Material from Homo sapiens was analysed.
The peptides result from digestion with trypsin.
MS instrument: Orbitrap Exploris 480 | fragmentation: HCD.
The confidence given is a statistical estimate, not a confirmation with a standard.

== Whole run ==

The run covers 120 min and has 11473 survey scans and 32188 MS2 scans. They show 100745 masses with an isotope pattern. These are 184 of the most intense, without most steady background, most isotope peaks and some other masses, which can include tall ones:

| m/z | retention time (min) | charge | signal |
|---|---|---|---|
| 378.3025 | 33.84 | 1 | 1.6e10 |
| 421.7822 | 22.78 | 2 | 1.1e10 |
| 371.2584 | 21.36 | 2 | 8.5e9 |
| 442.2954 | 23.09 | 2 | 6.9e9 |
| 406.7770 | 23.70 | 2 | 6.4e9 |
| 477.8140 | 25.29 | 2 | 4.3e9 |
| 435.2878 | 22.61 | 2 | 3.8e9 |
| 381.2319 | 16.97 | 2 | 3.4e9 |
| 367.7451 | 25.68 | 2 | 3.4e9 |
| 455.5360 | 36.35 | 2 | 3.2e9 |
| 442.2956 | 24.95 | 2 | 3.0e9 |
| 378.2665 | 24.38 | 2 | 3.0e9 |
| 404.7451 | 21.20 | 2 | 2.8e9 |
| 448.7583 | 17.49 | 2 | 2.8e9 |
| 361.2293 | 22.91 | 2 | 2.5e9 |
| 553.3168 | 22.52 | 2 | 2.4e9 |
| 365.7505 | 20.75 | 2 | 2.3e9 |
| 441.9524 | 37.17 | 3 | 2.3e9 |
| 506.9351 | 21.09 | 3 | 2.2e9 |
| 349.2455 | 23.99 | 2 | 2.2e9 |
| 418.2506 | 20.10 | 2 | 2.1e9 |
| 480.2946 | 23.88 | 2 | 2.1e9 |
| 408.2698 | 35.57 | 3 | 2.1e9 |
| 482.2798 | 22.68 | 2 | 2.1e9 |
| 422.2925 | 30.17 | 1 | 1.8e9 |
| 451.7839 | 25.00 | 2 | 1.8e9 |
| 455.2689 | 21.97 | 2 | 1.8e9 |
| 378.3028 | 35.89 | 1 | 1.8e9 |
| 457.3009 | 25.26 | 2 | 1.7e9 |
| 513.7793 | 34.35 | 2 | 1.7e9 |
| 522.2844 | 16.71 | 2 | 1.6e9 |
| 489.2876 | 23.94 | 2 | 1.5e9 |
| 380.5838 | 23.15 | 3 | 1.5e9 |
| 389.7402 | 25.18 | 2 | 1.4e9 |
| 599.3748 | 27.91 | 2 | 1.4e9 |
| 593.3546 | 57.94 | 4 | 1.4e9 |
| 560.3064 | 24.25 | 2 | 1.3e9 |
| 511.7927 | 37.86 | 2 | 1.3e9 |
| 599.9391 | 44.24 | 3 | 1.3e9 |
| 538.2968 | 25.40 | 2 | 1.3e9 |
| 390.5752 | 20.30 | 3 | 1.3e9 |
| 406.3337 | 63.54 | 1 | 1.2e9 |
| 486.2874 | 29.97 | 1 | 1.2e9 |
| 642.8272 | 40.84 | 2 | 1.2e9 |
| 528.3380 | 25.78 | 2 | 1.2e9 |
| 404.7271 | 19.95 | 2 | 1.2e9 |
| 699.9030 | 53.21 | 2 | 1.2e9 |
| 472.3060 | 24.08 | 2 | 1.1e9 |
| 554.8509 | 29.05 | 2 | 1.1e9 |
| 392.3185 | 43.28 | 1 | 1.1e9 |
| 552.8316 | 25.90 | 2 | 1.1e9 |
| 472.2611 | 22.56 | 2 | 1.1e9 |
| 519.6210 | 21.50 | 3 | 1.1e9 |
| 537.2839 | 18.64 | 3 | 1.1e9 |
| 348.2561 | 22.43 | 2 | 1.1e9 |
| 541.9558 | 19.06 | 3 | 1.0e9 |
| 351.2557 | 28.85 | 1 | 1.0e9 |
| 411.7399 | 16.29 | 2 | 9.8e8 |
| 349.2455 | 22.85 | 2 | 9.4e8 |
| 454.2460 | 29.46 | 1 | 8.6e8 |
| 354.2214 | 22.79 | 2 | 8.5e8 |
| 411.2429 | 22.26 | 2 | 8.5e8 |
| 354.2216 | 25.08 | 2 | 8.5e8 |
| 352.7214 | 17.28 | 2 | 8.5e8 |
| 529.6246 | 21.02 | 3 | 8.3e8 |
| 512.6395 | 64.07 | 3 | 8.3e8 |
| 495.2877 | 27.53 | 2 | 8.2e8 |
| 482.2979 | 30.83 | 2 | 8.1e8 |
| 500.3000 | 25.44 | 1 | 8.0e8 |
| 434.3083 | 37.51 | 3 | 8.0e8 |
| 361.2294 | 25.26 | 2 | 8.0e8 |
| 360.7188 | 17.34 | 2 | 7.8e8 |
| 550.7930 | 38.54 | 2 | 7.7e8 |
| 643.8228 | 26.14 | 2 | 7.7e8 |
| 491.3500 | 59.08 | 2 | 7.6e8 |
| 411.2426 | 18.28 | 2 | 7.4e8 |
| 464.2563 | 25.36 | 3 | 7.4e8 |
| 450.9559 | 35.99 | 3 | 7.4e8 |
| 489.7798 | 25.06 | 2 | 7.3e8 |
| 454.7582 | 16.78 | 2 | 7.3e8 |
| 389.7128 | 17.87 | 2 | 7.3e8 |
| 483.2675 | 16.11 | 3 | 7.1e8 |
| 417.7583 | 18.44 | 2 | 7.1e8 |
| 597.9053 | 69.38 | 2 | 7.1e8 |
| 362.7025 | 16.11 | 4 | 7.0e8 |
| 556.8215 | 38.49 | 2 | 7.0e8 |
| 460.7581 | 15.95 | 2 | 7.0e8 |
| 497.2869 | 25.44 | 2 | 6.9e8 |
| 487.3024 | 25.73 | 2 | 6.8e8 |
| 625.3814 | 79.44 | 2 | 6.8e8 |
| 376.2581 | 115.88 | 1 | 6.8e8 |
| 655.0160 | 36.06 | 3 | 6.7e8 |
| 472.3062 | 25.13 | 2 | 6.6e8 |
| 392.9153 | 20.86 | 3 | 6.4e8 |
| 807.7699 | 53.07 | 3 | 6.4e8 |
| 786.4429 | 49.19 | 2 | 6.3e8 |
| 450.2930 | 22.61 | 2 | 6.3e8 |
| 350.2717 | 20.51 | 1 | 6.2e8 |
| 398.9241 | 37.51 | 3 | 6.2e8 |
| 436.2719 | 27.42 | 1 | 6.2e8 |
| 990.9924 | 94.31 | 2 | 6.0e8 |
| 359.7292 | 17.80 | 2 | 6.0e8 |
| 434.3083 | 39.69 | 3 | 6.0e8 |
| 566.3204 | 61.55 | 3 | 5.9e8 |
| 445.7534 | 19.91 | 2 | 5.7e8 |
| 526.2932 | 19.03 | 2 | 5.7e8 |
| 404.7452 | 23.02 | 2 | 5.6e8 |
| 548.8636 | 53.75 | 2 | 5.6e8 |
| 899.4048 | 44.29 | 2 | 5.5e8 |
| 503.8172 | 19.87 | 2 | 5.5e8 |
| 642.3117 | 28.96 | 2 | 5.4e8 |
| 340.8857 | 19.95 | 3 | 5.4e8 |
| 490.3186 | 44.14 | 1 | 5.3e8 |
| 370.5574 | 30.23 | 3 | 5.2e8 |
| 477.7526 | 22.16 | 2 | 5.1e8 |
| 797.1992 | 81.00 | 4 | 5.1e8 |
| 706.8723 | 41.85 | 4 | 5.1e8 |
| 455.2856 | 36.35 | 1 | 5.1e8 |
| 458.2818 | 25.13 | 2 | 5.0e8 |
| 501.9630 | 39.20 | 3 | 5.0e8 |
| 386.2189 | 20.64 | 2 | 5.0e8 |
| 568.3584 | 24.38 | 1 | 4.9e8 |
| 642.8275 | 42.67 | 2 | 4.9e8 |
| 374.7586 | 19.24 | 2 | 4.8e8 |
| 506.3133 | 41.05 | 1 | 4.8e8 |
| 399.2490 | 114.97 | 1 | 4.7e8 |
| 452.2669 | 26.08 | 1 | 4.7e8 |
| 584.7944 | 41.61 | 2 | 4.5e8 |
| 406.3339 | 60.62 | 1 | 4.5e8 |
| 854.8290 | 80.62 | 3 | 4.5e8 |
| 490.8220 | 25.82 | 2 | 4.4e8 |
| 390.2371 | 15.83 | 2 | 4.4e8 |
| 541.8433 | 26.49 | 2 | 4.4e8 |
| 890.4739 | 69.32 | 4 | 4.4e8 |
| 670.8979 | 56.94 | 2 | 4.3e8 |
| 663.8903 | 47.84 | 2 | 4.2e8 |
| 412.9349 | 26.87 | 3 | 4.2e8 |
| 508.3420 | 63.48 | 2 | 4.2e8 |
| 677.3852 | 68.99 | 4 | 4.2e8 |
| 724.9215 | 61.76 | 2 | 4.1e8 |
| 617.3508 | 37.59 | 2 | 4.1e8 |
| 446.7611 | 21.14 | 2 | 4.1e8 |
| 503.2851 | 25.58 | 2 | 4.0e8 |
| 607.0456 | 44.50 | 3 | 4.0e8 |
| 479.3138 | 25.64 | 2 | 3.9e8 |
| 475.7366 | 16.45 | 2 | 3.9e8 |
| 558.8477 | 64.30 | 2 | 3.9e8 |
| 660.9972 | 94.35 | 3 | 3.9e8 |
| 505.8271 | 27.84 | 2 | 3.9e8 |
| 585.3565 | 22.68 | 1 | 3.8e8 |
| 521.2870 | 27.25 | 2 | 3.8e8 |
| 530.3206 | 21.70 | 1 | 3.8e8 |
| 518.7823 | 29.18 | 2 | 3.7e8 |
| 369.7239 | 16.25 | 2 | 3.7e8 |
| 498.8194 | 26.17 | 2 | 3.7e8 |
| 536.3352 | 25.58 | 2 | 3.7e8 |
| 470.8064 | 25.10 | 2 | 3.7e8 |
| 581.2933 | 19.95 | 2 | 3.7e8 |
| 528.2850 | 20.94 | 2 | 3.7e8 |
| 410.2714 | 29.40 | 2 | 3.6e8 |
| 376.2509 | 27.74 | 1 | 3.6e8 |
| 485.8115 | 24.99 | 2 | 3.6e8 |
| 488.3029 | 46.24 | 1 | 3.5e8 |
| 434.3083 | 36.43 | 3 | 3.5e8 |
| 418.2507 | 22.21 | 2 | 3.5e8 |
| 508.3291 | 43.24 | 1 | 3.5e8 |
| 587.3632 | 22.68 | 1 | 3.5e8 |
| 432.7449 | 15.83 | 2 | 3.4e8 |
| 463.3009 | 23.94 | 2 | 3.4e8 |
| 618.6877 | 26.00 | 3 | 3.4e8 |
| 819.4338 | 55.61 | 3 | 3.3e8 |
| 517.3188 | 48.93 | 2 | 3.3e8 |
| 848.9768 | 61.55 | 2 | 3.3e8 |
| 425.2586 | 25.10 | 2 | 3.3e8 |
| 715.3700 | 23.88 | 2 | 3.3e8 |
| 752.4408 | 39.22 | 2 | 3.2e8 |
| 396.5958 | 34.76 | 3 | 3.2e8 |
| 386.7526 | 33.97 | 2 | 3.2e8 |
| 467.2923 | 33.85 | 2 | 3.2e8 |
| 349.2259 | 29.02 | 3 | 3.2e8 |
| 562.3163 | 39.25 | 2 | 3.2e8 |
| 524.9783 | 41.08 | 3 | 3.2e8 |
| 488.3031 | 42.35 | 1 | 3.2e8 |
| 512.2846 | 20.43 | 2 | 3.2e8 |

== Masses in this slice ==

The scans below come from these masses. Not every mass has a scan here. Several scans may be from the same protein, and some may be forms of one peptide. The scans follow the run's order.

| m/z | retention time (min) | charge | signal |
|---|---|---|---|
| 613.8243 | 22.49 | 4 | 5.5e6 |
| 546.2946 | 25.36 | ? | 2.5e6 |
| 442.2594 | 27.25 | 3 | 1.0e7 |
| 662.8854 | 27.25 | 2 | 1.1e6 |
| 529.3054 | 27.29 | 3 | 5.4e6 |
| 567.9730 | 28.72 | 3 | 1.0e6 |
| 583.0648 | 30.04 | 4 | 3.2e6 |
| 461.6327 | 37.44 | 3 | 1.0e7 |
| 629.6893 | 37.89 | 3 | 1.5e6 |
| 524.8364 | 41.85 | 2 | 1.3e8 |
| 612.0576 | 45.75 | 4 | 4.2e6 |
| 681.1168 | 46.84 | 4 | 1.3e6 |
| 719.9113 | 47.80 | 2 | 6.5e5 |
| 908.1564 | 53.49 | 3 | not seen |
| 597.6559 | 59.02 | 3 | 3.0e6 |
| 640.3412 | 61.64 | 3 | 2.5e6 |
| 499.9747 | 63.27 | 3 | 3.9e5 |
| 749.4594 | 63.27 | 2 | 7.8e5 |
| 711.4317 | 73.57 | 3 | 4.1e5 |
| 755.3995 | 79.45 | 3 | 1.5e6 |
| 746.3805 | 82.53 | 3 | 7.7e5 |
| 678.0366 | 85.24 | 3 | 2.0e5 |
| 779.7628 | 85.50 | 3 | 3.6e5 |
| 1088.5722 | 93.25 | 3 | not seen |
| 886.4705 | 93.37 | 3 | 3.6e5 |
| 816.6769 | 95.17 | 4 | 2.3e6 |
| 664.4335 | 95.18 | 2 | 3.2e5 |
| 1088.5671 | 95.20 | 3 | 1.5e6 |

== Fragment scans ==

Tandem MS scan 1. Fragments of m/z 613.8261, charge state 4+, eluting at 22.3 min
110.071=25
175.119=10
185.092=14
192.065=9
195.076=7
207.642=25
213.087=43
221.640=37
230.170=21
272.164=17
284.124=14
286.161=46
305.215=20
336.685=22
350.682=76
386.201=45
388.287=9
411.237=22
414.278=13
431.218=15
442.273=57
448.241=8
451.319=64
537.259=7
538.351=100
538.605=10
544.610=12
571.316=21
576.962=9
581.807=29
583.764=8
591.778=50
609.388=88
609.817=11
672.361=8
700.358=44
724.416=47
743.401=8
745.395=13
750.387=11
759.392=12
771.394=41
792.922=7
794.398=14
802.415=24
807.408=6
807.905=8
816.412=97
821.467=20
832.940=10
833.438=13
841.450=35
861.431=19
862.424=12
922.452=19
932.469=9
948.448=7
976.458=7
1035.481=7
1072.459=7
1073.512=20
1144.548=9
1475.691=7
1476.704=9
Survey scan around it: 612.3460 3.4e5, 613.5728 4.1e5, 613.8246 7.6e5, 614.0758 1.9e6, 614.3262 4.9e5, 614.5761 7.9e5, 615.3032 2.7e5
Fragment annotation:
451.319	y1 +K[+304.2071]
538.351	y2 +S
609.388	y3 +A
724.416	y4 +N[+0.9840]
821.467	y5 +P
411.237	y5(2+)
792.922	y12(2+)
841.450	y13(2+) +P
442.273	b1 +[+304.2071]-H
221.640	b1(2+)
571.316	b2 +E
286.161	b2(2+)
700.358	b3 +E
350.682	b3(2+)
771.394	b4 +A
386.201	b4(2+)
609.817	b8(2+)
759.392	b11(2+) +PTT
816.412	b12(2+) +N
544.610	b12(3+)
576.962	b13(3+) +P
922.452	b14(2+) +N[+0.9840]
832.940	y13-NH3(2+)
750.387	b11-H2O(2+)
807.408	b12-H2O(2+)
807.905	b12-NH3(2+)
414.278	a1
672.361	a3
743.401	a4
185.092	internal PN[+0.9840]-CO
213.087	internal PN[+0.9840]
284.124	internal PN[+0.9840]A
448.241	internal PGHR
110.071	Imm-H
305.215	tag ion
833.438	y13-NH3(2+) iso1
Putative IDs:
#1 [+304.2071]-HEEAPGHRPTTNPN[+0.9840]ASK[+304.2071] | confident, 99%
Source protein: Cysteine and glycine-rich protein 1 (CSRP1, P21291)

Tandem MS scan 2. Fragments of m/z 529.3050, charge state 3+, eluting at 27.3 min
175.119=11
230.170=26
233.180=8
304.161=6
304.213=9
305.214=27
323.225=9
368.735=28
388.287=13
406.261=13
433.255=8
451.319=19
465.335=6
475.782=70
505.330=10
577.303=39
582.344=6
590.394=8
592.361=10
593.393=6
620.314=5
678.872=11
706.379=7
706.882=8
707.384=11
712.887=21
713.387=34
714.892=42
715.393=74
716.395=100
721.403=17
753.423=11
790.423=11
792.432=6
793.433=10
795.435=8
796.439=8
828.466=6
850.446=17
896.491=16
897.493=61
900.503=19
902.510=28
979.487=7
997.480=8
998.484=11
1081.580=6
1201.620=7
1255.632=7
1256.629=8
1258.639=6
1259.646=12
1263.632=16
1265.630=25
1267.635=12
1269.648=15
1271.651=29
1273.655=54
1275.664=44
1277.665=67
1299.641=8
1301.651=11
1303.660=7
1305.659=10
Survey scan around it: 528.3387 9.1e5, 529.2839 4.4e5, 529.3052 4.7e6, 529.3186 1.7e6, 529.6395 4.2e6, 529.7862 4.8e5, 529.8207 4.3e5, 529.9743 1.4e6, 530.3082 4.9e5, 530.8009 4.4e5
Fragment annotation:
451.319	y1 +K[+304.2071]
304.213	y2(2+) +R
368.735	y3(2+) +E
433.255	y4(2+) +E
1081.580	y6 +SE
406.261	b1 +[+304.2071]-T
505.330	b2 +V
592.361	b3 +S
721.403	b4 +E
850.446	b5 +E
979.487	b6 +E
590.394	y2-NH3
305.214	tag ion
Putative IDs:
#1 [+304.2071]-TVSEEERK[+304.2071] | fairly confident, 90%
Source protein: Myosin light chain kinase, smooth muscle (MYLK, Q15746)

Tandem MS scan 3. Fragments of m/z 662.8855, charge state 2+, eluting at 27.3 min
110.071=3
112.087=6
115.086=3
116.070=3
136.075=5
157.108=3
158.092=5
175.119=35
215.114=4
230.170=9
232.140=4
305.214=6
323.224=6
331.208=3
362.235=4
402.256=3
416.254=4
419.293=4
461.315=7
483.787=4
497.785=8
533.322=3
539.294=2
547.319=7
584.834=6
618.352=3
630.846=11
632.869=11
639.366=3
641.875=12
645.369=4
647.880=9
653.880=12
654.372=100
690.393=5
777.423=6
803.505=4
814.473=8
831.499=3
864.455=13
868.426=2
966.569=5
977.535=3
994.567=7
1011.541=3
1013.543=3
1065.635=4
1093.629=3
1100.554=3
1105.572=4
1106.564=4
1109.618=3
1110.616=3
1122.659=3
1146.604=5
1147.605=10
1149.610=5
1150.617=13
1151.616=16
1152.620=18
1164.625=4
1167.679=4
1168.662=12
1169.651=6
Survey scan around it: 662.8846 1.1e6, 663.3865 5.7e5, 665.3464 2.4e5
Fragment annotation:
175.119	y1 +R
232.140	y2 +G
331.208	y3 +V
690.393	y6 +PVY
777.423	y7 +S
864.455	y8 +S
461.315	b1 +[+304.2071]-R
831.499	b5
416.254	b5(2+)
994.567	b6 +Y
497.785	b6(2+)
1093.629	b7 +V
547.319	b7(2+)
157.108	y1-H2O
158.092	y1-NH3
215.114	y2-NH3
618.352	b3-NH3
814.473	b5-NH3
977.535	b6-NH3
803.505	a5
966.569	a6
1065.635	a7
653.880	precursor-H2O(2+)
654.372	precursor-NH3(2+)
112.087	Imm-R-NH3
136.075	Imm-Y
305.214	tag ion
Putative IDs:
#1 [+304.2071]-RSSPVYVGR | confident, 99%
Source protein: Protein-glutamine gamma-glutamyltransferase 2 (TGM2, P21980)

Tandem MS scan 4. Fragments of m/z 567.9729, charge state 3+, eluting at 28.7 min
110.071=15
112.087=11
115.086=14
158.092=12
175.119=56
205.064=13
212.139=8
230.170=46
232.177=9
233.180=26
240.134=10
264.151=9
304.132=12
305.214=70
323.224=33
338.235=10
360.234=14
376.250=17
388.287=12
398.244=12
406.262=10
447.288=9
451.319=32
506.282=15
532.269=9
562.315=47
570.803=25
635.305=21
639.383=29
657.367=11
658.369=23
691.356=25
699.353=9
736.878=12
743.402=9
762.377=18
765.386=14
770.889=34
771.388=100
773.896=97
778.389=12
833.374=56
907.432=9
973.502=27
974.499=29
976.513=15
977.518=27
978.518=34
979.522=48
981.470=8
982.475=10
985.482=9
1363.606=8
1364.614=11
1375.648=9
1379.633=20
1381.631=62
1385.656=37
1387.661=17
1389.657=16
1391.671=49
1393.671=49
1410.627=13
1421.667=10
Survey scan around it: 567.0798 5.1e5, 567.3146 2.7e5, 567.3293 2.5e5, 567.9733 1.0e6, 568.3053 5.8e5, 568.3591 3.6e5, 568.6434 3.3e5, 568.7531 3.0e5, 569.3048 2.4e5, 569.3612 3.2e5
Fragment annotation:
451.319	y1 +K[+304.2071]
639.383	y3 +GM
398.244	y4(2+) +R
506.282	y6(2+) +SE
570.803	y7(2+) +E
376.250	b1 +[+304.2071]-A
447.288	b2 +A
562.315	b3 +D
691.356	b4 +E
778.389	b5 +S
907.432	b6 +E
532.269	b7(2+) +R
112.087	Imm-R-NH3
305.214	tag ion
Putative IDs:
#1 [+304.2071]-AADESERGMK[+304.2071] | confident, 99%
Source protein: Tropomyosin beta chain (TPM2, P07951) (or a close relative)

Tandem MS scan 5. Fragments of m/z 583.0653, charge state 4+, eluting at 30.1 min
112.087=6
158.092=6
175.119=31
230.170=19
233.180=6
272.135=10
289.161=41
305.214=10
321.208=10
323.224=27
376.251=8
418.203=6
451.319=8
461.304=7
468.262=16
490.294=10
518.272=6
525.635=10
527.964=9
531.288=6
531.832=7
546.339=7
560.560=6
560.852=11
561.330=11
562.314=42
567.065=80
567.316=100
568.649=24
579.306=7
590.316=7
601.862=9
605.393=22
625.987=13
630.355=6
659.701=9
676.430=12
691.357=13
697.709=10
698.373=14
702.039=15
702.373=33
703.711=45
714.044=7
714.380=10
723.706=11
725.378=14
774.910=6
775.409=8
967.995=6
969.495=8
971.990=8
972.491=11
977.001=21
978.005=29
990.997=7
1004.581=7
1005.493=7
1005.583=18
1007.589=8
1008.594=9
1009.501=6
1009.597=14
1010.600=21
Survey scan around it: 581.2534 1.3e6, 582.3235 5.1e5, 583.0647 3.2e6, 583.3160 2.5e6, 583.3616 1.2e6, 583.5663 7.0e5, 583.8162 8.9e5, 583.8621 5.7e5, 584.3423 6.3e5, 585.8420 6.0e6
Against scan 4, this peptide measures about 627.34 Da heavier. Recurring here: that scan's b1, b3 and b4.
Fragment annotation:
175.119	y1 +R
289.161	y2 +N
418.203	y3 +E
531.288	y4 +I
630.355	y5 +V
531.832	y6(2+) +K[+304.2071]
376.251	b1 +[+304.2071]-A
562.314	b3 +AD
691.357	b4 +E
158.092	y1-NH3
272.135	y2-NH3
567.065	precursor-CH4SO(4+)
112.087	Imm-R-NH3
305.214	tag ion
567.316	precursor-CH4SO(4+) iso1
Putative IDs:
#1 [+304.2071]-AADESERGM[+15.9949]K[+304.2071]VIENR | confident, 99%
Source protein: Tropomyosin beta chain (TPM2, P07951) (or a close relative)

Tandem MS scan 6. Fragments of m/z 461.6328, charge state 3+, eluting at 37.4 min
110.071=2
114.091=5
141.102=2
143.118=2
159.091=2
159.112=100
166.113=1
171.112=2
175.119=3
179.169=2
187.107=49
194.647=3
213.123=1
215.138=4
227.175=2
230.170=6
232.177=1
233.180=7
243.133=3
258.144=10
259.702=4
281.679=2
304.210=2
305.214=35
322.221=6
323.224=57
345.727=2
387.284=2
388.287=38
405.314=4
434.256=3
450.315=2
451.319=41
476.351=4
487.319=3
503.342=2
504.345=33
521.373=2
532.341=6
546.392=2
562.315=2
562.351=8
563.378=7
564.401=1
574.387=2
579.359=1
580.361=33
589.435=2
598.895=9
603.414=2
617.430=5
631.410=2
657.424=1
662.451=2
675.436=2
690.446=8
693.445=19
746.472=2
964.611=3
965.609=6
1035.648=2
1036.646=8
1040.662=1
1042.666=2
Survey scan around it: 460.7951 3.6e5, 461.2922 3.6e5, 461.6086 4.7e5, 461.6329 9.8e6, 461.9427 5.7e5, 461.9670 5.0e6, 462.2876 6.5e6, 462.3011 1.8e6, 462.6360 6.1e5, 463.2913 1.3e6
Fragment annotation:
451.319	y1 +K[+304.2071]
580.361	y2 +E
693.445	y3 +L
563.378	y4(2+) +K[+304.2071]
598.895	y5(2+) +A
187.107	b2 +SV
258.144	b3 +A
690.446	b4 +K[+304.2071]
345.727	b4(2+)
562.351	y2-H2O
281.679	y2-H2O(2+)
675.436	y3-H2O
159.112	a2
662.451	a4
143.118	internal VA-CO
171.112	internal VA
215.138	internal LE-CO
243.133	internal LE
476.351	internal AK[+304.2071]-CO
504.345	internal AK[+304.2071]
546.392	internal K[+304.2071]L
603.414	internal VAK[+304.2071]
617.430	internal AK[+304.2071]L
746.472	internal AK[+304.2071]LE
305.214	tag ion
Putative IDs:
#1 SVAK[+304.2071]LEK[+304.2071] | confident, 98%
Source protein: Tropomyosin beta chain (TPM2, P07951) (or a close relative)

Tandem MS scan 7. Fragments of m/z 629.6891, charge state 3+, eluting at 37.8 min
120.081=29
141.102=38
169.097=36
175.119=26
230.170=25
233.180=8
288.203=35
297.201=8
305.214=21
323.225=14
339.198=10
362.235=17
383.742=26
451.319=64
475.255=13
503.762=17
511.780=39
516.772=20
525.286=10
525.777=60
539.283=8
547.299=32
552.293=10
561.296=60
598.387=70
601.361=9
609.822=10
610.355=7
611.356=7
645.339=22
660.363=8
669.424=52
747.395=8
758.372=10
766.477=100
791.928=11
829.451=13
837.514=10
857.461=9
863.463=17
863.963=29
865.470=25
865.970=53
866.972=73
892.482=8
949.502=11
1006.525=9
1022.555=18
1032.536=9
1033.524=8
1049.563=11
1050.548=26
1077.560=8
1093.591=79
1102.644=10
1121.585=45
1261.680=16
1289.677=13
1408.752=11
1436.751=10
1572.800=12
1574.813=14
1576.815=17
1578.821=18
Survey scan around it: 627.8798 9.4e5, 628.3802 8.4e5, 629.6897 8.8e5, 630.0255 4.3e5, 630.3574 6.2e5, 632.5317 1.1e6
Fragment annotation:
451.319	y1 +K[+304.2071]
598.387	y2 +F
669.424	y3 +A
766.477	y4 +P
383.742	y4(2+)
837.514	y5 +A
339.198	b3(2+) +[+304.2071]-RSE
892.482	b5 +SQ
949.502	b6 +G
475.255	b6(2+)
1050.548	b7 +T
525.777	b7(2+)
1121.585	b8 +A
561.296	b8(2+)
609.822	b9(2+) +P
1289.677	b10 +A
645.339	b10(2+)
1436.751	b11 +F
660.363	b3-NH3
747.395	b4-NH3
1032.536	b7-H2O
1033.524	b7-NH3
516.772	b7-H2O(2+)
552.293	b8-H2O(2+)
1022.555	a7
1093.591	a8
1261.680	a10
1408.752	a11
141.102	internal AP-CO
169.097	internal AP
120.081	Imm-F
305.214	tag ion
Putative IDs:
#1 [+304.2071]-RSESQGTAPAFK[+304.2071] | confident, 99%
Source protein: Myosin light chain kinase, smooth muscle (MYLK, Q15746)

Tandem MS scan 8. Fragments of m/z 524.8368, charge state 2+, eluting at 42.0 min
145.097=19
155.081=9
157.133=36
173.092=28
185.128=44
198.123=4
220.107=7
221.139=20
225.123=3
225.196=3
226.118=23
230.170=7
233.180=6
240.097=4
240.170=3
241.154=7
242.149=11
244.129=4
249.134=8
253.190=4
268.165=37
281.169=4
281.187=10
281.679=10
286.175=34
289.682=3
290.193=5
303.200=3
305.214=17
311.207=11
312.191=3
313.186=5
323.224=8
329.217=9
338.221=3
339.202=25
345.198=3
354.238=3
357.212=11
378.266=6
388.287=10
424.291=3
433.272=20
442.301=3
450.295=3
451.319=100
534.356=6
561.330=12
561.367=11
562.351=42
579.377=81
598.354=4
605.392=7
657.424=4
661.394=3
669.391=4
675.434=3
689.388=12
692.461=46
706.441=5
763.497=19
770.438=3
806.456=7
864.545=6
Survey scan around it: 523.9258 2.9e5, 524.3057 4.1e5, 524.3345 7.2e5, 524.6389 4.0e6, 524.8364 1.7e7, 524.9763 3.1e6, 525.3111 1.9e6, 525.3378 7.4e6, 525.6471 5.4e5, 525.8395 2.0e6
Fragment annotation:
451.319	y1 +K[+304.2071]
579.377	y2 +Q
692.461	y3 +L
763.497	y4 +A
864.545	y5 +T
185.128	b2 +LA
286.175	b3 +T
357.212	b4 +A
598.354	b6 +LQ
561.367	y2-H2O
562.351	y2-NH3
675.434	y3-NH3
268.165	b3-H2O
339.202	b4-H2O
157.133	a2
329.217	a4
145.097	internal AT-CO
155.081	internal AT-H2O
173.092	internal AT
226.118	internal ATA-H2O
242.149	internal LQ
244.129	internal ATA
313.186	internal ALQ
305.214	tag ion
Putative IDs:
#1 LATALQK[+304.2071] | confident, 98%
Source protein: Tropomyosin beta chain (TPM2, P07951) (or a close relative)

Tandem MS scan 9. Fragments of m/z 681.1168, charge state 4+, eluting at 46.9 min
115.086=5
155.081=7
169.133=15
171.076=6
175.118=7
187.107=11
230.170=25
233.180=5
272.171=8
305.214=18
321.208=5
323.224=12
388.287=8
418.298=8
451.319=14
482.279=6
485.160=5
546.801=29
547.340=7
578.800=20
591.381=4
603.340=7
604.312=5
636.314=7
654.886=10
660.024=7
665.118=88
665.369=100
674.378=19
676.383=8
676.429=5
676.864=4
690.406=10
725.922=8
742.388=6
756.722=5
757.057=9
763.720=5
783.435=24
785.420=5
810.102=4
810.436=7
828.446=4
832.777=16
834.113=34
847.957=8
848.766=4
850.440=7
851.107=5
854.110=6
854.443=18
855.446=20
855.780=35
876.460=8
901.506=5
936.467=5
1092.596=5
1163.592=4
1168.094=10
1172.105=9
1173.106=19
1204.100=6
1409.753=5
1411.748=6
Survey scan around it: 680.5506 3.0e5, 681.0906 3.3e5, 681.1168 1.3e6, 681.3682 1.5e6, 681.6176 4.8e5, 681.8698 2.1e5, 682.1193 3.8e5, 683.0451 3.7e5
Fragment annotation:
451.319	y1 +K[+304.2071]
578.800	y7(2+)
636.314	y8(2+) +D
418.298	b1 +[+304.2071]-L
547.340	b2 +E
676.383	b3 +E
876.460	b5 +AE
654.886	b6(2+) +K[+304.2071]
690.406	b7(2+) +A
725.922	b8(2+) +A
783.435	b9(2+) +D
847.957	b10(2+) +E
591.381	y3-CH4SO
1092.596	y7-CH4SO
546.801	y7-CH4SO(2+)
604.312	y8-CH4SO(2+)
665.118	precursor-CH4SO(4+)
676.864	precursor-NH3(4+)
305.214	tag ion
665.369	precursor-CH4SO(4+) iso1
Putative IDs:
#1 [+304.2071]-LEEAEK[+304.2071]AADESERGM[+15.9949]K[+304.2071] | confident, 99%
Source protein: Tropomyosin beta chain (TPM2, P07951) (or a close relative)

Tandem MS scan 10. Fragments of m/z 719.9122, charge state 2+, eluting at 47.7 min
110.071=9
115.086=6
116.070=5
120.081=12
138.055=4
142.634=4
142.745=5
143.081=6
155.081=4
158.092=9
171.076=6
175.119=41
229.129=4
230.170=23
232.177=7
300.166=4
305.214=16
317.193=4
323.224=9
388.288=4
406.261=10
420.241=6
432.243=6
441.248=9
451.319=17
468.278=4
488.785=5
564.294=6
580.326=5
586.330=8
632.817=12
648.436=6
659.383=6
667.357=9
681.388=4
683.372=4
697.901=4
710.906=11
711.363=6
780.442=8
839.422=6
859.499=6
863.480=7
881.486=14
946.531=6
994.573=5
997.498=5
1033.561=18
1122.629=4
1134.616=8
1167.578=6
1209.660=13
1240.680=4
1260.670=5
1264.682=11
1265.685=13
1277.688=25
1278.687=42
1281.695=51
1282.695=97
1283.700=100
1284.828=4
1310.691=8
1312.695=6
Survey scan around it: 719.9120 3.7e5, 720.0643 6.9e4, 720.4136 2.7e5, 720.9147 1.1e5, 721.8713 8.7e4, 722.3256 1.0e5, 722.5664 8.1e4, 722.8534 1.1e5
Fragment annotation:
175.119	y1 +R
317.193	y3 +AA
659.383	y6 +TLQ
859.499	y8 +SI
946.531	y9 +S
1033.561	y10 +S
406.261	b1 +[+304.2071]-T
580.326	b3 +SS
667.357	b4 +S
780.442	b5 +I
881.486	b6 +T
994.573	b7 +L
1122.629	b8 +Q
158.092	y1-NH3
229.129	y2-NH3
300.166	y3-NH3
863.480	b6-H2O
710.906	precursor-H2O(2+)
305.214	tag ion
Putative IDs:
#1 [+304.2071]-TSSSITLQAAR | confident, 99%
Source protein: Myosin light chain kinase, smooth muscle (MYLK, Q15746)

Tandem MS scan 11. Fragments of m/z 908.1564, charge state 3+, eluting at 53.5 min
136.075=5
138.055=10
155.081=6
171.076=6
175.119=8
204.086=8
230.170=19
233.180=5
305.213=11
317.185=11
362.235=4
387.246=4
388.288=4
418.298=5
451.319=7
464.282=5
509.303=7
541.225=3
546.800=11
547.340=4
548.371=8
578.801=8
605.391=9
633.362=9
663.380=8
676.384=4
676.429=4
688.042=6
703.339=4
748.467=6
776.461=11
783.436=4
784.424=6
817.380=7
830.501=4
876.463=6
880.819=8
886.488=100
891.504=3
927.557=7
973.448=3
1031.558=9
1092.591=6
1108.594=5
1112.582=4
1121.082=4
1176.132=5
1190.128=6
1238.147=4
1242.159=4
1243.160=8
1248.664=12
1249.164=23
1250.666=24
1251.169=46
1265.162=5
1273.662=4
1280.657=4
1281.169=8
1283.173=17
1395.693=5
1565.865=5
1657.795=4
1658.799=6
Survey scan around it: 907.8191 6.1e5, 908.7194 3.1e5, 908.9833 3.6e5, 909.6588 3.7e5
Fragment annotation:
451.319	y1 +K[+304.2071]
578.801	y7(2+)
418.298	b1 +[+304.2071]-L
547.340	b2 +E
676.384	b3 +E
876.463	b5 +AE
1565.865	b9
783.436	b9(2+)
1092.591	y7-CH4SO
546.800	y7-CH4SO(2+)
1395.693	y10-H2O
886.488	precursor-CH4SO(3+)
305.213	tag ion
Putative IDs:
#1 [+304.2071]-LEEAEK[+304.2071]AADESERGM[+15.9949]K[+304.2071] via the M+1 peak | leaning, 70%
Source protein: Tropomyosin beta chain (TPM2, P07951) (or a close relative), if the peptide is right

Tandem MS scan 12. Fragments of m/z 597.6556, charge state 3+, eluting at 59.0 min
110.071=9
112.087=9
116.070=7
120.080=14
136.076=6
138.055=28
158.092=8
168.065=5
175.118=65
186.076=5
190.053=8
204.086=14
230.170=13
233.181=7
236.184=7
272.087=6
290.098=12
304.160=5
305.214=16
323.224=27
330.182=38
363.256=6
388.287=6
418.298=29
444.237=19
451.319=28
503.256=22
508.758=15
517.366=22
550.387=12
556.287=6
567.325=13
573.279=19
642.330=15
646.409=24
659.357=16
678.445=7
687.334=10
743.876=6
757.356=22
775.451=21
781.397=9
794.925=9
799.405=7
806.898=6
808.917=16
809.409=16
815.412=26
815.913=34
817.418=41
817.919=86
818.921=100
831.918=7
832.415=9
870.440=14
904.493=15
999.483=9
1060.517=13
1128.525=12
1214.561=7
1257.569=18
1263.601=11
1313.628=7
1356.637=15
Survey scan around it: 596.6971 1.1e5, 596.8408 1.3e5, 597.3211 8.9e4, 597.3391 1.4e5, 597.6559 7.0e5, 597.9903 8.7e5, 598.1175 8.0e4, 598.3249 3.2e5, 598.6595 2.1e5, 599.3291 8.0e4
Fragment annotation:
175.118	y1 +R
304.160	y2 +E
503.256	y4 +AQ
659.357	y5 +R
330.182	y5(2+)
444.237	y7(2+) +LD
508.758	y8(2+) +E
573.279	y9(2+) +E
687.334	y11(2+) +VE
418.298	b1 +[+304.2071]-L
517.366	b2 +V
646.409	b3 +E
775.451	b4 +E
904.493	b5 +E
808.917	b11(2+)
158.092	y1-NH3
642.330	y5-NH3
757.356	y6-NH3
870.440	y7-NH3
999.483	y8-NH3
1128.525	y9-NH3
1257.569	y10-NH3
1356.637	y11-NH3
112.087	Imm-R-NH3
305.214	tag ion
Putative IDs:
#1 [+304.2071]-LVEEELDRAQER | confident, 99%
Source protein: Tropomyosin beta chain (TPM2, P07951) (or a close relative)

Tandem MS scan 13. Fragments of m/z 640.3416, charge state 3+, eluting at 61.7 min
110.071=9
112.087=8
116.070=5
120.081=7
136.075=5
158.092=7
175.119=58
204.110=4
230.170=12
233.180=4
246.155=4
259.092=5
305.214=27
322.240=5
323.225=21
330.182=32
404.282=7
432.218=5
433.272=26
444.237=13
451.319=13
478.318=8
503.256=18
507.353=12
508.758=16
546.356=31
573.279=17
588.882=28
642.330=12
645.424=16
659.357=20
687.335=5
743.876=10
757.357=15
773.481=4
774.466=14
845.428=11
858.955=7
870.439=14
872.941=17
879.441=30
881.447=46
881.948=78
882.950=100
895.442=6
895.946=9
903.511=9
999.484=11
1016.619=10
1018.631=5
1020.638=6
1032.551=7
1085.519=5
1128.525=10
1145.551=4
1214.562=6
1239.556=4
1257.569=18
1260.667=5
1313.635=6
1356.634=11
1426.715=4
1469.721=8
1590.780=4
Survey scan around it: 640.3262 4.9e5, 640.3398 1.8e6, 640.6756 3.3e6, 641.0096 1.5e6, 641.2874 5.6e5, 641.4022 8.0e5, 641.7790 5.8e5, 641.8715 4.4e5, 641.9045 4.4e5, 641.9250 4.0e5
Compared with scan 12, the neutral mass is about 128.06 Da heavier. Shared peaks include that scan's y1, y4, y5, y5(2+), y7(2+), y8(2+), y9(2+) and y11(2+). Moved by the same mass: that scan's b1 to 546.356 (b2 here), b2 to 645.424 (b3 here), b3 to 774.466 (b4 here), b4 to 903.511 (b5 here), b5 to 1032.551 (b6 here).
Fragment annotation:
175.119	y1 +R
432.218	y3 +QE
503.256	y4 +A
659.357	y5 +R
330.182	y5(2+)
444.237	y7(2+) +LD
508.758	y8(2+) +E
1145.551	y9 +E
573.279	y9(2+)
687.335	y11(2+) +VE
743.876	y12(2+) +L
433.272	b1 +[+304.2071]-Q
546.356	b2 +L
645.424	b3 +V
774.466	b4 +E
903.511	b5 +E
1032.551	b6 +E
1260.667	b8 +LD
158.092	y1-NH3
642.330	y5-NH3
757.357	y6-NH3
870.439	y7-NH3
999.484	y8-NH3
1128.525	y9-NH3
1257.569	y10-NH3
1356.634	y11-NH3
1469.721	y12-NH3
259.092	internal EE
112.087	Imm-R-NH3
305.214	tag ion
Putative IDs:
#1 [+304.2071]-QLVEEELDRAQER | confident, 99%
Source protein: Tropomyosin beta chain (TPM2, P07951) (or a close relative)

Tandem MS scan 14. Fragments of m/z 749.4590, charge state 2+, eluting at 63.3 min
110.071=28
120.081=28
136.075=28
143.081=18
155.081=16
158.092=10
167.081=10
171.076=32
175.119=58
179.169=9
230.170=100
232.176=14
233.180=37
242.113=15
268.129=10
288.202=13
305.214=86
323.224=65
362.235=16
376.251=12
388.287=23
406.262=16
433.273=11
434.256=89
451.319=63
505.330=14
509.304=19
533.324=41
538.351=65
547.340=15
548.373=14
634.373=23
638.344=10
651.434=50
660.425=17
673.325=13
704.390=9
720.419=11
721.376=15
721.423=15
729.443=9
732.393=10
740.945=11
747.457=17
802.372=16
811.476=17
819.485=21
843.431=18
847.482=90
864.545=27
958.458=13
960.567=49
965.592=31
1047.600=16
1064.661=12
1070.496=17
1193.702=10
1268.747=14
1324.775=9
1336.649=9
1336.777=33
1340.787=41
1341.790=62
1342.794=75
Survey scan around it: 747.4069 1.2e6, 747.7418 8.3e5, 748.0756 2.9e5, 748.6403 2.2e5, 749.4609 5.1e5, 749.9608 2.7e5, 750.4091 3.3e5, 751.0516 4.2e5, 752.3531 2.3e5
Fragment annotation:
451.319	y1 +K[+304.2071]
538.351	y2 +S
651.434	y3 +I
864.545	y5 +NV
965.592	y6 +T
1064.661	y7 +V
434.256	b1 +[+304.2071]-E
533.324	b2 +V
634.373	b3 +T
847.482	b5 +NV
960.567	b6 +I
1047.600	b7 +S
406.262	a1
505.330	a2
819.485	a5
740.945	precursor-NH3(2+)
305.214	tag ion
Putative IDs:
#1 [+304.2071]-EVTNVISK[+304.2071] | fairly confident, 95%
Source protein: Myosin light chain kinase, smooth muscle (MYLK, Q15746)

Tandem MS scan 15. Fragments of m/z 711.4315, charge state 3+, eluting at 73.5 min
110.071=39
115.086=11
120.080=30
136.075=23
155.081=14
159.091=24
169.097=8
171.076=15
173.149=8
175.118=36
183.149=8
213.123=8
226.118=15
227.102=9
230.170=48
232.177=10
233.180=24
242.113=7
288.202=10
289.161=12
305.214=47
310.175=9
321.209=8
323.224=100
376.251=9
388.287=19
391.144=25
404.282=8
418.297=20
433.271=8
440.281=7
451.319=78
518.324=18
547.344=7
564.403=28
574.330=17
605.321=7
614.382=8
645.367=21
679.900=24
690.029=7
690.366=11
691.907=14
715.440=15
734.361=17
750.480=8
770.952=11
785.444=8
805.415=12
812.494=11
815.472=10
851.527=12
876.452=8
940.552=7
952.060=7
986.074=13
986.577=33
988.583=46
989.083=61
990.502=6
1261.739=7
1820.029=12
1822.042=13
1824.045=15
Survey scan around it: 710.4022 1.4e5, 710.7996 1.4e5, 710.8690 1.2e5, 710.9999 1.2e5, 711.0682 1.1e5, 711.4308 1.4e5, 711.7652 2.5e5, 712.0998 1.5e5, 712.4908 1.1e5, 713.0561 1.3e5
Fragment annotation:
451.319	y1 +K[+304.2071]
564.403	y2 +L
750.480	y3 +W
851.527	y4 +T
418.297	b1 +[+304.2071]-I
691.907	b10(2+)
715.440	b4-NH3
812.494	b5-NH3
940.552	b6-NH3
159.091	Imm-W
305.214	tag ion
Putative IDs:
#1 [+304.2071]-ITGRPQPQVTWLK[+304.2071] | fairly confident, 90%
Source protein: Myosin light chain kinase, smooth muscle (MYLK, Q15746)

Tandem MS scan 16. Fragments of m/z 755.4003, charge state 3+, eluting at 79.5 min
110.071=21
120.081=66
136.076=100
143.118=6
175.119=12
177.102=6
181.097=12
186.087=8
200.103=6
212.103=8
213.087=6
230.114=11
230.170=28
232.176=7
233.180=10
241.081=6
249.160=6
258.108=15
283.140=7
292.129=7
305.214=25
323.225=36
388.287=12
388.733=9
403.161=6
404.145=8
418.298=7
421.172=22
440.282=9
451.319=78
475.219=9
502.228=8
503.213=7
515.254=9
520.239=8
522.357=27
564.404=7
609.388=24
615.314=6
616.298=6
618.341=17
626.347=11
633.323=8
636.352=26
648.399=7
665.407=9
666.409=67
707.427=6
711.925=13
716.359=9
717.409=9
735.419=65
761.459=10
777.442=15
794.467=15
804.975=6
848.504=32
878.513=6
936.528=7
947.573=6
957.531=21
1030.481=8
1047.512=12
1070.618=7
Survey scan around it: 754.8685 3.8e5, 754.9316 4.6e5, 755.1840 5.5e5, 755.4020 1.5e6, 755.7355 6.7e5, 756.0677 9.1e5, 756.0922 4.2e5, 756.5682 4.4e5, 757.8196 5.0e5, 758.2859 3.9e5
Fragment annotation:
451.319	y1 +K[+304.2071]
522.357	y2 +A
609.388	y3 +S
666.409	y4 +G
794.467	y5 +Q
957.531	y6 +Y
1070.618	y7 +I
258.108	b2 +QE
421.172	b3 +Y
520.239	b4 +V
633.323	b5 +L
1047.512	b9
648.399	y4-H2O
777.442	y5-NH3
388.733	y5-H2O(2+)
241.081	b2-NH3
403.161	b3-H2O
404.145	b3-NH3
502.228	b4-H2O
503.213	b4-NH3
615.314	b5-H2O
616.298	b5-NH3
716.359	b6-H2O
1030.481	b9-NH3
230.114	a2
186.087	internal QG
292.129	internal YQ
120.081	Imm-F
136.076	Imm-Y
305.214	tag ion
Putative IDs:
#1 QEYVLTQQGFIYQGSAK[+304.2071] | confident, 99%
Source protein: Protein-glutamine gamma-glutamyltransferase 2 (TGM2, P21980)

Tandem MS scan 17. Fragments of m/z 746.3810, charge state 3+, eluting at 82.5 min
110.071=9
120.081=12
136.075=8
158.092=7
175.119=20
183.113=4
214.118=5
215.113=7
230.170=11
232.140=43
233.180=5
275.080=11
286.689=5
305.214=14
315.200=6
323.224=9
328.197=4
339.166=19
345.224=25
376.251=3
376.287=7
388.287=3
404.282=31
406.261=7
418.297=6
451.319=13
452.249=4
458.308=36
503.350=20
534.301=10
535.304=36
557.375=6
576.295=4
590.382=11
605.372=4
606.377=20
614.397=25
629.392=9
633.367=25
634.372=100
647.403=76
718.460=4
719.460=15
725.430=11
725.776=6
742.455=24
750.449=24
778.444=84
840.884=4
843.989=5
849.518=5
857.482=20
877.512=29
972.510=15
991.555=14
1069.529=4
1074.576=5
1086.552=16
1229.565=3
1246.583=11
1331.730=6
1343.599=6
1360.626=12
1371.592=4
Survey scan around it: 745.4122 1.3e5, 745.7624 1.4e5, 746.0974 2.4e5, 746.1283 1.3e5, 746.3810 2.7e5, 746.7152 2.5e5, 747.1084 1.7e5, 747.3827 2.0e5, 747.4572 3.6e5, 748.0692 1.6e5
Fragment annotation:
175.119	y1 +R
232.140	y2 +G
345.224	y3 +L
458.308	y4 +L
557.375	y5 +V
614.397	y6 +G
742.455	y7 +Q
857.482	y8 +D
972.510	y9 +D
1086.552	y10 +N
1246.583	y11 +C[+57.0215]
1360.626	y12 +N
404.282	b1 +[+304.2071]-V
503.350	b2 +V
590.382	b3 +S
647.403	b4 +G
778.444	b5 +M
877.512	b6 +V
991.555	b7 +N
158.092	y1-NH3
215.113	y2-NH3
328.197	y3-NH3
725.430	y7-NH3
1069.529	y10-NH3
1229.565	y11-NH3
1343.599	y12-NH3
629.392	b4-H2O
376.287	a1
750.449	a5
849.518	a6
214.118	internal VN
275.080	internal NC[+57.0215]
305.214	tag ion
Putative IDs:
#1 [+304.2071]-VVSGMVNC[+57.0215]NDDQGVLLGR | confident, 99%
Source protein: Protein-glutamine gamma-glutamyltransferase 2 (TGM2, P21980)

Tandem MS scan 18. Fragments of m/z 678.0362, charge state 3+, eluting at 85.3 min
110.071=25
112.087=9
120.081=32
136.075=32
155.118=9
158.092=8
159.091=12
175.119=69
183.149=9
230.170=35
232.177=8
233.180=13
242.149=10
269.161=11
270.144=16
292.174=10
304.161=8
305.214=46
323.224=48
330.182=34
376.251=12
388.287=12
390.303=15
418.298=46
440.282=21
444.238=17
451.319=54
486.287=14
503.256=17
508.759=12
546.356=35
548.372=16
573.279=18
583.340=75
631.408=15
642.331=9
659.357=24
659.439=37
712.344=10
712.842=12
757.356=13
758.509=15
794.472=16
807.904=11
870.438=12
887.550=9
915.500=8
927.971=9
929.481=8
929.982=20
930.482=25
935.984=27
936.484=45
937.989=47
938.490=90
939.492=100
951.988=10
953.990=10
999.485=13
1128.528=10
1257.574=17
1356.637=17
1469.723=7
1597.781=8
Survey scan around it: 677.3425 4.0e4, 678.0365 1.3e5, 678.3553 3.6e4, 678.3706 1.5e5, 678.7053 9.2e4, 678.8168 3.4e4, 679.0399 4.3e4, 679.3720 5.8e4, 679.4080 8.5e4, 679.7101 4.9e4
Compared with scan 13, the neutral mass is about 113.08 Da heavier. Shared peaks include that scan's y1, y4, y5, y5(2+), y7(2+), y8(2+) and y9(2+). Shifted by that mass: scan 13's b1 to 546.356 (b2 here), b2 to 659.439 (b3 here), b3 to 758.509 (b4 here), b4 to 887.550 (b5 here).
Fragment annotation:
175.119	y1 +R
304.161	y2 +E
503.256	y4 +AQ
659.357	y5 +R
330.182	y5(2+)
444.238	y7(2+) +LD
508.759	y8(2+) +E
573.279	y9(2+) +E
807.904	y13(2+)
418.298	b1 +[+304.2071]-I
546.356	b2 +Q
659.439	b3 +L
758.509	b4 +V
887.550	b5 +E
158.092	y1-NH3
642.331	y5-NH3
757.356	y6-NH3
870.438	y7-NH3
999.485	y8-NH3
1128.528	y9-NH3
1257.574	y10-NH3
1356.637	y11-NH3
1469.723	y12-NH3
1597.781	y13-NH3
390.303	a1
112.087	Imm-R-NH3
305.214	tag ion
Putative IDs:
#1 [+304.2071]-IQLVEEELDRAQER | confident, 99%
Source protein: Tropomyosin beta chain (TPM2, P07951) (or a close relative)

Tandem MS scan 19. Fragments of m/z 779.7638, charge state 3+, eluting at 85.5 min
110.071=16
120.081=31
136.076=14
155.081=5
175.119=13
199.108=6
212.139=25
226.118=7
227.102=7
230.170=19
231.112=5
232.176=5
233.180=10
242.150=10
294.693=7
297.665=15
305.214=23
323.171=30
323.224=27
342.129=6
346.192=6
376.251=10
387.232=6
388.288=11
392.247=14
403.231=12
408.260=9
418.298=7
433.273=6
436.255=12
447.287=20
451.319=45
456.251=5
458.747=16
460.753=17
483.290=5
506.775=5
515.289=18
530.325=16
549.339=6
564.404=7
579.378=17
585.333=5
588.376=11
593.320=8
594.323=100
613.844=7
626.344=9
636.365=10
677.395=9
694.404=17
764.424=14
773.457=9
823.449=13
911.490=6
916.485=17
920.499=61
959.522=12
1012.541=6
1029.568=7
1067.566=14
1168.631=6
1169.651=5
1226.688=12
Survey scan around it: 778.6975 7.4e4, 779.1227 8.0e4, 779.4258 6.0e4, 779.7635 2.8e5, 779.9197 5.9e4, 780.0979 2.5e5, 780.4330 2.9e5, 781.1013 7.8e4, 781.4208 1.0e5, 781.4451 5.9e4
Fragment annotation:
451.319	y1 +K[+304.2071]
579.378	y2 +Q
694.404	y3 +D
823.449	y4 +E
920.499	y5 +P
460.753	y5(2+)
1067.566	y6 +F
376.251	b1 +[+304.2071]-A
447.287	b2 +A
594.323	b3 +M[+15.9949]
916.485	b6 +PPQ
1029.568	b7 +I
530.325	b3-CH4SO
1012.541	b7-NH3
199.108	internal PE-CO
226.118	internal PQ
227.102	internal PE
242.150	internal QI
323.171	internal PPQ
342.129	internal PED
436.255	internal PPQI
483.290	internal QIIQ
549.339	internal PPQII
677.395	internal PPQIIQ
120.081	Imm-F
305.214	tag ion
Putative IDs:
#1 [+304.2071]-AAM[+15.9949]PPQIIQFPEDQK[+304.2071] | confident, 99%
Source protein: Myosin light chain kinase, smooth muscle (MYLK, Q15746)

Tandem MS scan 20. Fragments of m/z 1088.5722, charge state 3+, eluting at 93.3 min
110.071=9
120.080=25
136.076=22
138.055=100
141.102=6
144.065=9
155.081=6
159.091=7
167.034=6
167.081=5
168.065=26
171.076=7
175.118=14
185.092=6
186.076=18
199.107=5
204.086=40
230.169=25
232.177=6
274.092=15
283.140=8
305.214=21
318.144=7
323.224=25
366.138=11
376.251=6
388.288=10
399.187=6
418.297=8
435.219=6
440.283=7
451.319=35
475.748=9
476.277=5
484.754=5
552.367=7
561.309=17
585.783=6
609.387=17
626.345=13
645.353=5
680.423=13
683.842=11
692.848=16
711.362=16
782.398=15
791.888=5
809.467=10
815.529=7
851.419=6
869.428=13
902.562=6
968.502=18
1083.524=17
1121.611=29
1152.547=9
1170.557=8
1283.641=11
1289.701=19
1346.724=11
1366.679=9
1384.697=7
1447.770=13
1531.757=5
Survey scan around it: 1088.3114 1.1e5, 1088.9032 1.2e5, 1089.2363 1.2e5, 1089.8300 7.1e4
Fragment annotation:
451.319	y1 +K[+304.2071]
552.367	y2 +T
609.387	y3 +G
680.423	y4 +A
809.467	y5 +E
1121.611	y8 +PSQ
561.309	y8(2+)
1289.701	y10 +PA
645.353	y10(2+)
1346.724	y11 +G
1447.770	y12 +T
711.362	b3 +[+304.2071]-NYE
782.398	b4 +A
869.428	b5 +S
968.502	b6 +V
1083.524	b7 +D
1170.557	b8 +S
1283.641	b9 +L
1384.697	b10 +T
1531.757	b11 +F
851.419	b5-H2O
1152.547	b8-H2O
1366.679	b10-H2O
155.081	internal GP
167.081	internal PS-H2O
185.092	internal PS
120.080	Imm-F
136.076	Imm-Y
305.214	tag ion
Putative IDs:
#1 [+304.2071]-NYEASVDSLTFSVVTGPAPSQEAGTK[+304.2071] | confident, 99%
Source protein: Protein-glutamine gamma-glutamyltransferase 2 (TGM2, P21980)

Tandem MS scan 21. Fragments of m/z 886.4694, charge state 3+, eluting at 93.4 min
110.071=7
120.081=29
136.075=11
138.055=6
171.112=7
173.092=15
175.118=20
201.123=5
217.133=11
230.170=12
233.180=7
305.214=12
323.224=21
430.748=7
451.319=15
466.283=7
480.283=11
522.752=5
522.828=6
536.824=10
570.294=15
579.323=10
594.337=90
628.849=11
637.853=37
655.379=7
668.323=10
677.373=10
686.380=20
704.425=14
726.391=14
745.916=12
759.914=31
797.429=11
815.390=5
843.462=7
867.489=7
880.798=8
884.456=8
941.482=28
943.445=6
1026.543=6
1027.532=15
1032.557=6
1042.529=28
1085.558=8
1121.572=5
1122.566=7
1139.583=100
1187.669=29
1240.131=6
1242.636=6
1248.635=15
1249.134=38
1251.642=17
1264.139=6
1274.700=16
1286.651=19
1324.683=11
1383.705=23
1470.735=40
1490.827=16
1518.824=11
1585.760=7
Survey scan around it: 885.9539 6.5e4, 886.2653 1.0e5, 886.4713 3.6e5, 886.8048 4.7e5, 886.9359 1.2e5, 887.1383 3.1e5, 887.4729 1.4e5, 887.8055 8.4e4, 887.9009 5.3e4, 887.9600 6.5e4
Fragment annotation:
175.118	y1 +R
579.323	y5
726.391	y6 +F
797.429	y7 +A
884.456	y8 +S
941.482	y9 +G
1042.529	y10 +T
1139.583	y11 +P
570.294	y11(2+)
1286.651	y12 +F
1383.705	y13 +P
1470.735	y14 +S
1585.760	y15 +D
430.748	b5(2+)
480.283	b6(2+) +V
536.824	b7(2+) +L
1187.669	b8 +D
594.337	b8(2+)
1274.700	b9 +S
637.853	b9(2+)
686.380	b10(2+) +P
1518.824	b11 +F
759.914	b11(2+)
1121.572	y11-H2O
843.462	b5-NH3
628.849	b9-H2O(2+)
677.373	b10-H2O(2+)
1490.827	a11
880.798	precursor-NH3(3+)
201.123	internal SL
120.081	Imm-F
305.214	tag ion
1122.566	y11-H2O iso1
Putative IDs:
#1 [+304.2071]-SRPSQVLDSPFPTGSAFGFSLR | confident, 99%
Source protein: Integrin alpha-IIb (ITGA2B, P08514)

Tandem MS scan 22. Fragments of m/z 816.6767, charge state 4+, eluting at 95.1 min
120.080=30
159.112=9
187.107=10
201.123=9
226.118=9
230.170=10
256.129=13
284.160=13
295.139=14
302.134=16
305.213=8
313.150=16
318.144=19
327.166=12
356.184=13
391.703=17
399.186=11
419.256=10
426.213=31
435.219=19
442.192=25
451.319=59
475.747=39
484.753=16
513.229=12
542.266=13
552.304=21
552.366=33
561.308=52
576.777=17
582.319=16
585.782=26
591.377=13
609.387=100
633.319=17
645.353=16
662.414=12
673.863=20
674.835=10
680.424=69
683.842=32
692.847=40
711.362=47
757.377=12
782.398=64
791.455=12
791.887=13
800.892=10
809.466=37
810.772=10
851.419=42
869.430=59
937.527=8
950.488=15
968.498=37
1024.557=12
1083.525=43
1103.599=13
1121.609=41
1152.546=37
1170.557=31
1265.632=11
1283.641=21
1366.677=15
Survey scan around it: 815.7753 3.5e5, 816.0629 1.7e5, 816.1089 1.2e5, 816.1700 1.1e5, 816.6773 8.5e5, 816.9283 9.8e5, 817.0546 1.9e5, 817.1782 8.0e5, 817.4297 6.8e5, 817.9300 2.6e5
The same neutral mass as scan 20, in a different charge state, but 2 min later. Recurring here: that scan's y1, y2, y3, y4, y5, y8, y8(2+) and y10(2+).
Fragment annotation:
451.319	y1 +K[+304.2071]
552.366	y2 +T
609.387	y3 +G
680.424	y4 +A
809.466	y5 +E
937.527	y6 +Q
1024.557	y7 +S
1121.609	y8 +P
561.308	y8(2+)
645.353	y10(2+) +PA
673.863	y11(2+) +G
419.256	b1 +[+304.2071]-N
582.319	b2 +Y
711.362	b3 +E
782.398	b4 +A
869.430	b5 +S
968.498	b6 +V
1083.525	b7 +D
1170.557	b8 +S
1283.641	b9 +L
591.377	y3-H2O
662.414	y4-H2O
791.455	y5-H2O
1103.599	y8-H2O
552.304	y8-H2O(2+)
851.419	b5-H2O
950.488	b6-H2O
1152.546	b8-H2O
1265.632	b9-H2O
1366.677	b10-H2O
159.112	internal SV-CO
187.107	internal SV
201.123	internal SL
226.118	internal GPA
256.129	internal TGP
295.139	internal PSQ-H2O
302.134	internal SVD
313.150	internal PSQ
327.166	internal TGPA
442.192	internal PSQE
513.229	internal PSQEA
120.080	Imm-F
305.213	tag ion
Putative IDs:
#1 [+304.2071]-NYEASVDSLTFSVVTGPAPSQEAGTK[+304.2071] | confident, 99%
Source protein: Protein-glutamine gamma-glutamyltransferase 2 (TGM2, P21980)

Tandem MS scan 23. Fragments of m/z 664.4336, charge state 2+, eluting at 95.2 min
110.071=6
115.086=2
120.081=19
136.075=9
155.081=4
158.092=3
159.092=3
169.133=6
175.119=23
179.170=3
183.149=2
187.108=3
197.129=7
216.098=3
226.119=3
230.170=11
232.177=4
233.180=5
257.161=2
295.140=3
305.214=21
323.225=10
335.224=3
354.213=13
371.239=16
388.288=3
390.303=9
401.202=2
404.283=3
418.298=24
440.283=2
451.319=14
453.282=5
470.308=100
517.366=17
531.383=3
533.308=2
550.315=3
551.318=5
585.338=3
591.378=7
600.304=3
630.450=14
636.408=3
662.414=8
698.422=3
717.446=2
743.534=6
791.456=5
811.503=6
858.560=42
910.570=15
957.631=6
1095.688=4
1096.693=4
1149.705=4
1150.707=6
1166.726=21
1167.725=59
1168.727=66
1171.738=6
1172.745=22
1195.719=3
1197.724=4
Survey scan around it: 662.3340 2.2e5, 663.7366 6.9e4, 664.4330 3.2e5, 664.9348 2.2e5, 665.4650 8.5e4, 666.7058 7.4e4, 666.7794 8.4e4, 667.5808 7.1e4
Fragment annotation:
175.119	y1 +R
371.239	y3 +PV
470.308	y4 +V
585.338	y5 +D
698.422	y6 +L
811.503	y7 +L
910.570	y8 +V
418.298	b1 +[+304.2071]-I
517.366	b2 +V
630.450	b3 +L
743.534	b4 +L
858.560	b5 +D
957.631	b6 +V
158.092	y1-NH3
257.161	y2-NH3
354.213	y3-NH3
453.282	y4-NH3
390.303	a1
169.133	internal VP-CO
197.129	internal VP
305.214	tag ion
Putative IDs:
#1 [+304.2071]-IVLLDVPVR | confident, 99%
Source protein: Integrin alpha-IIb (ITGA2B, P08514)

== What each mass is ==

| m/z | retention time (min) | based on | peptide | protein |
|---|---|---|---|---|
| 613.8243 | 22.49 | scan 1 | [+304.2071]-HEEAPGHRPTTNPN[+0.9840]ASK[+304.2071] | CSRP1 |
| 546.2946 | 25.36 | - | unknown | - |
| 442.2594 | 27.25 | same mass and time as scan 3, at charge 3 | [+304.2071]-RSSPVYVGR | TGM2 |
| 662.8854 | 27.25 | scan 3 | [+304.2071]-RSSPVYVGR | TGM2 |
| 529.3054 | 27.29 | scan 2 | [+304.2071]-TVSEEERK[+304.2071] | MYLK |
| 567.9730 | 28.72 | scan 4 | [+304.2071]-AADESERGMK[+304.2071] | TPM2 (or a close relative) |
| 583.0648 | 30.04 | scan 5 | [+304.2071]-AADESERGM[+15.9949]K[+304.2071]VIENR | TPM2 (or a close relative) |
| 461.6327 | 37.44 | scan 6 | SVAK[+304.2071]LEK[+304.2071] | TPM2 (or a close relative) |
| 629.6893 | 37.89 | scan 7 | [+304.2071]-RSESQGTAPAFK[+304.2071] | MYLK |
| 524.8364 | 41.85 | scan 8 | LATALQK[+304.2071] | TPM2 (or a close relative) |
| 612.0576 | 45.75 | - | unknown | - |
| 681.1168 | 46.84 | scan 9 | [+304.2071]-LEEAEK[+304.2071]AADESERGM[+15.9949]K[+304.2071] | TPM2 (or a close relative) |
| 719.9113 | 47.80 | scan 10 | [+304.2071]-TSSSITLQAAR | MYLK |
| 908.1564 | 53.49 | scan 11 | [+304.2071]-LEEAEK[+304.2071]AADESERGM[+15.9949]K[+304.2071] via the M+1 peak (uncertain) | TPM2 (or a close relative), if the peptide is right |
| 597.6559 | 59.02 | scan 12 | [+304.2071]-LVEEELDRAQER | TPM2 (or a close relative) |
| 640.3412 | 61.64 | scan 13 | [+304.2071]-QLVEEELDRAQER | TPM2 (or a close relative) |
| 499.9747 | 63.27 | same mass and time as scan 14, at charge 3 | [+304.2071]-EVTNVISK[+304.2071] | MYLK |
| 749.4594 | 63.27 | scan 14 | [+304.2071]-EVTNVISK[+304.2071] | MYLK |
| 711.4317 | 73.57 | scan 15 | [+304.2071]-ITGRPQPQVTWLK[+304.2071] | MYLK |
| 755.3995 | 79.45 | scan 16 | QEYVLTQQGFIYQGSAK[+304.2071] | TGM2 |
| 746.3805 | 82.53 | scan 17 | [+304.2071]-VVSGMVNC[+57.0215]NDDQGVLLGR | TGM2 |
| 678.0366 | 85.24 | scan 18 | [+304.2071]-IQLVEEELDRAQER | TPM2 (or a close relative) |
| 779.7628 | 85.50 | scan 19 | [+304.2071]-AAM[+15.9949]PPQIIQFPEDQK[+304.2071] | MYLK |
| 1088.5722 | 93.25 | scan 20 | [+304.2071]-NYEASVDSLTFSVVTGPAPSQEAGTK[+304.2071] | TGM2 |
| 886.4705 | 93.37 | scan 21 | [+304.2071]-SRPSQVLDSPFPTGSAFGFSLR | ITGA2B |
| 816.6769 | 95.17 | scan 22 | [+304.2071]-NYEASVDSLTFSVVTGPAPSQEAGTK[+304.2071] | TGM2 |
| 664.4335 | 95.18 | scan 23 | [+304.2071]-IVLLDVPVR | ITGA2B |
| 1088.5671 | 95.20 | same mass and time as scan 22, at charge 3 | [+304.2071]-NYEASVDSLTFSVVTGPAPSQEAGTK[+304.2071] | TGM2 |

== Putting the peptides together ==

- Scans 2, 7, 10, 14, 15 and 19: 6 peptides of Myosin light chain kinase, smooth muscle (MYLK, Q15746). These scans cover residues 184-196, 274-281, 341-351, 937-944, 1090-1101 and 1234-1248 of its 1914 residues.
- Scans 3, 16, 17, 20 and 22: 4 peptides of Protein-glutamine gamma-glutamyltransferase 2 (TGM2, P21980). These scans cover residues 49-74, 157-173 and 214-240 of its 687 residues.
- Scans 4, 5, 6, 8, 9, 12, 13 and 18: 8 peptides of Tropomyosin beta chain (TPM2, P07951). These scans cover residues 92-133 and 245-251 of its 284 residues. Each could also come from a close relative. Scan 11 may belong here too.
- Scans 21 and 23: 2 peptides of Integrin alpha-IIb (ITGA2B, P08514). These scans cover residues 432-453 and 766-774 of its 1039 residues.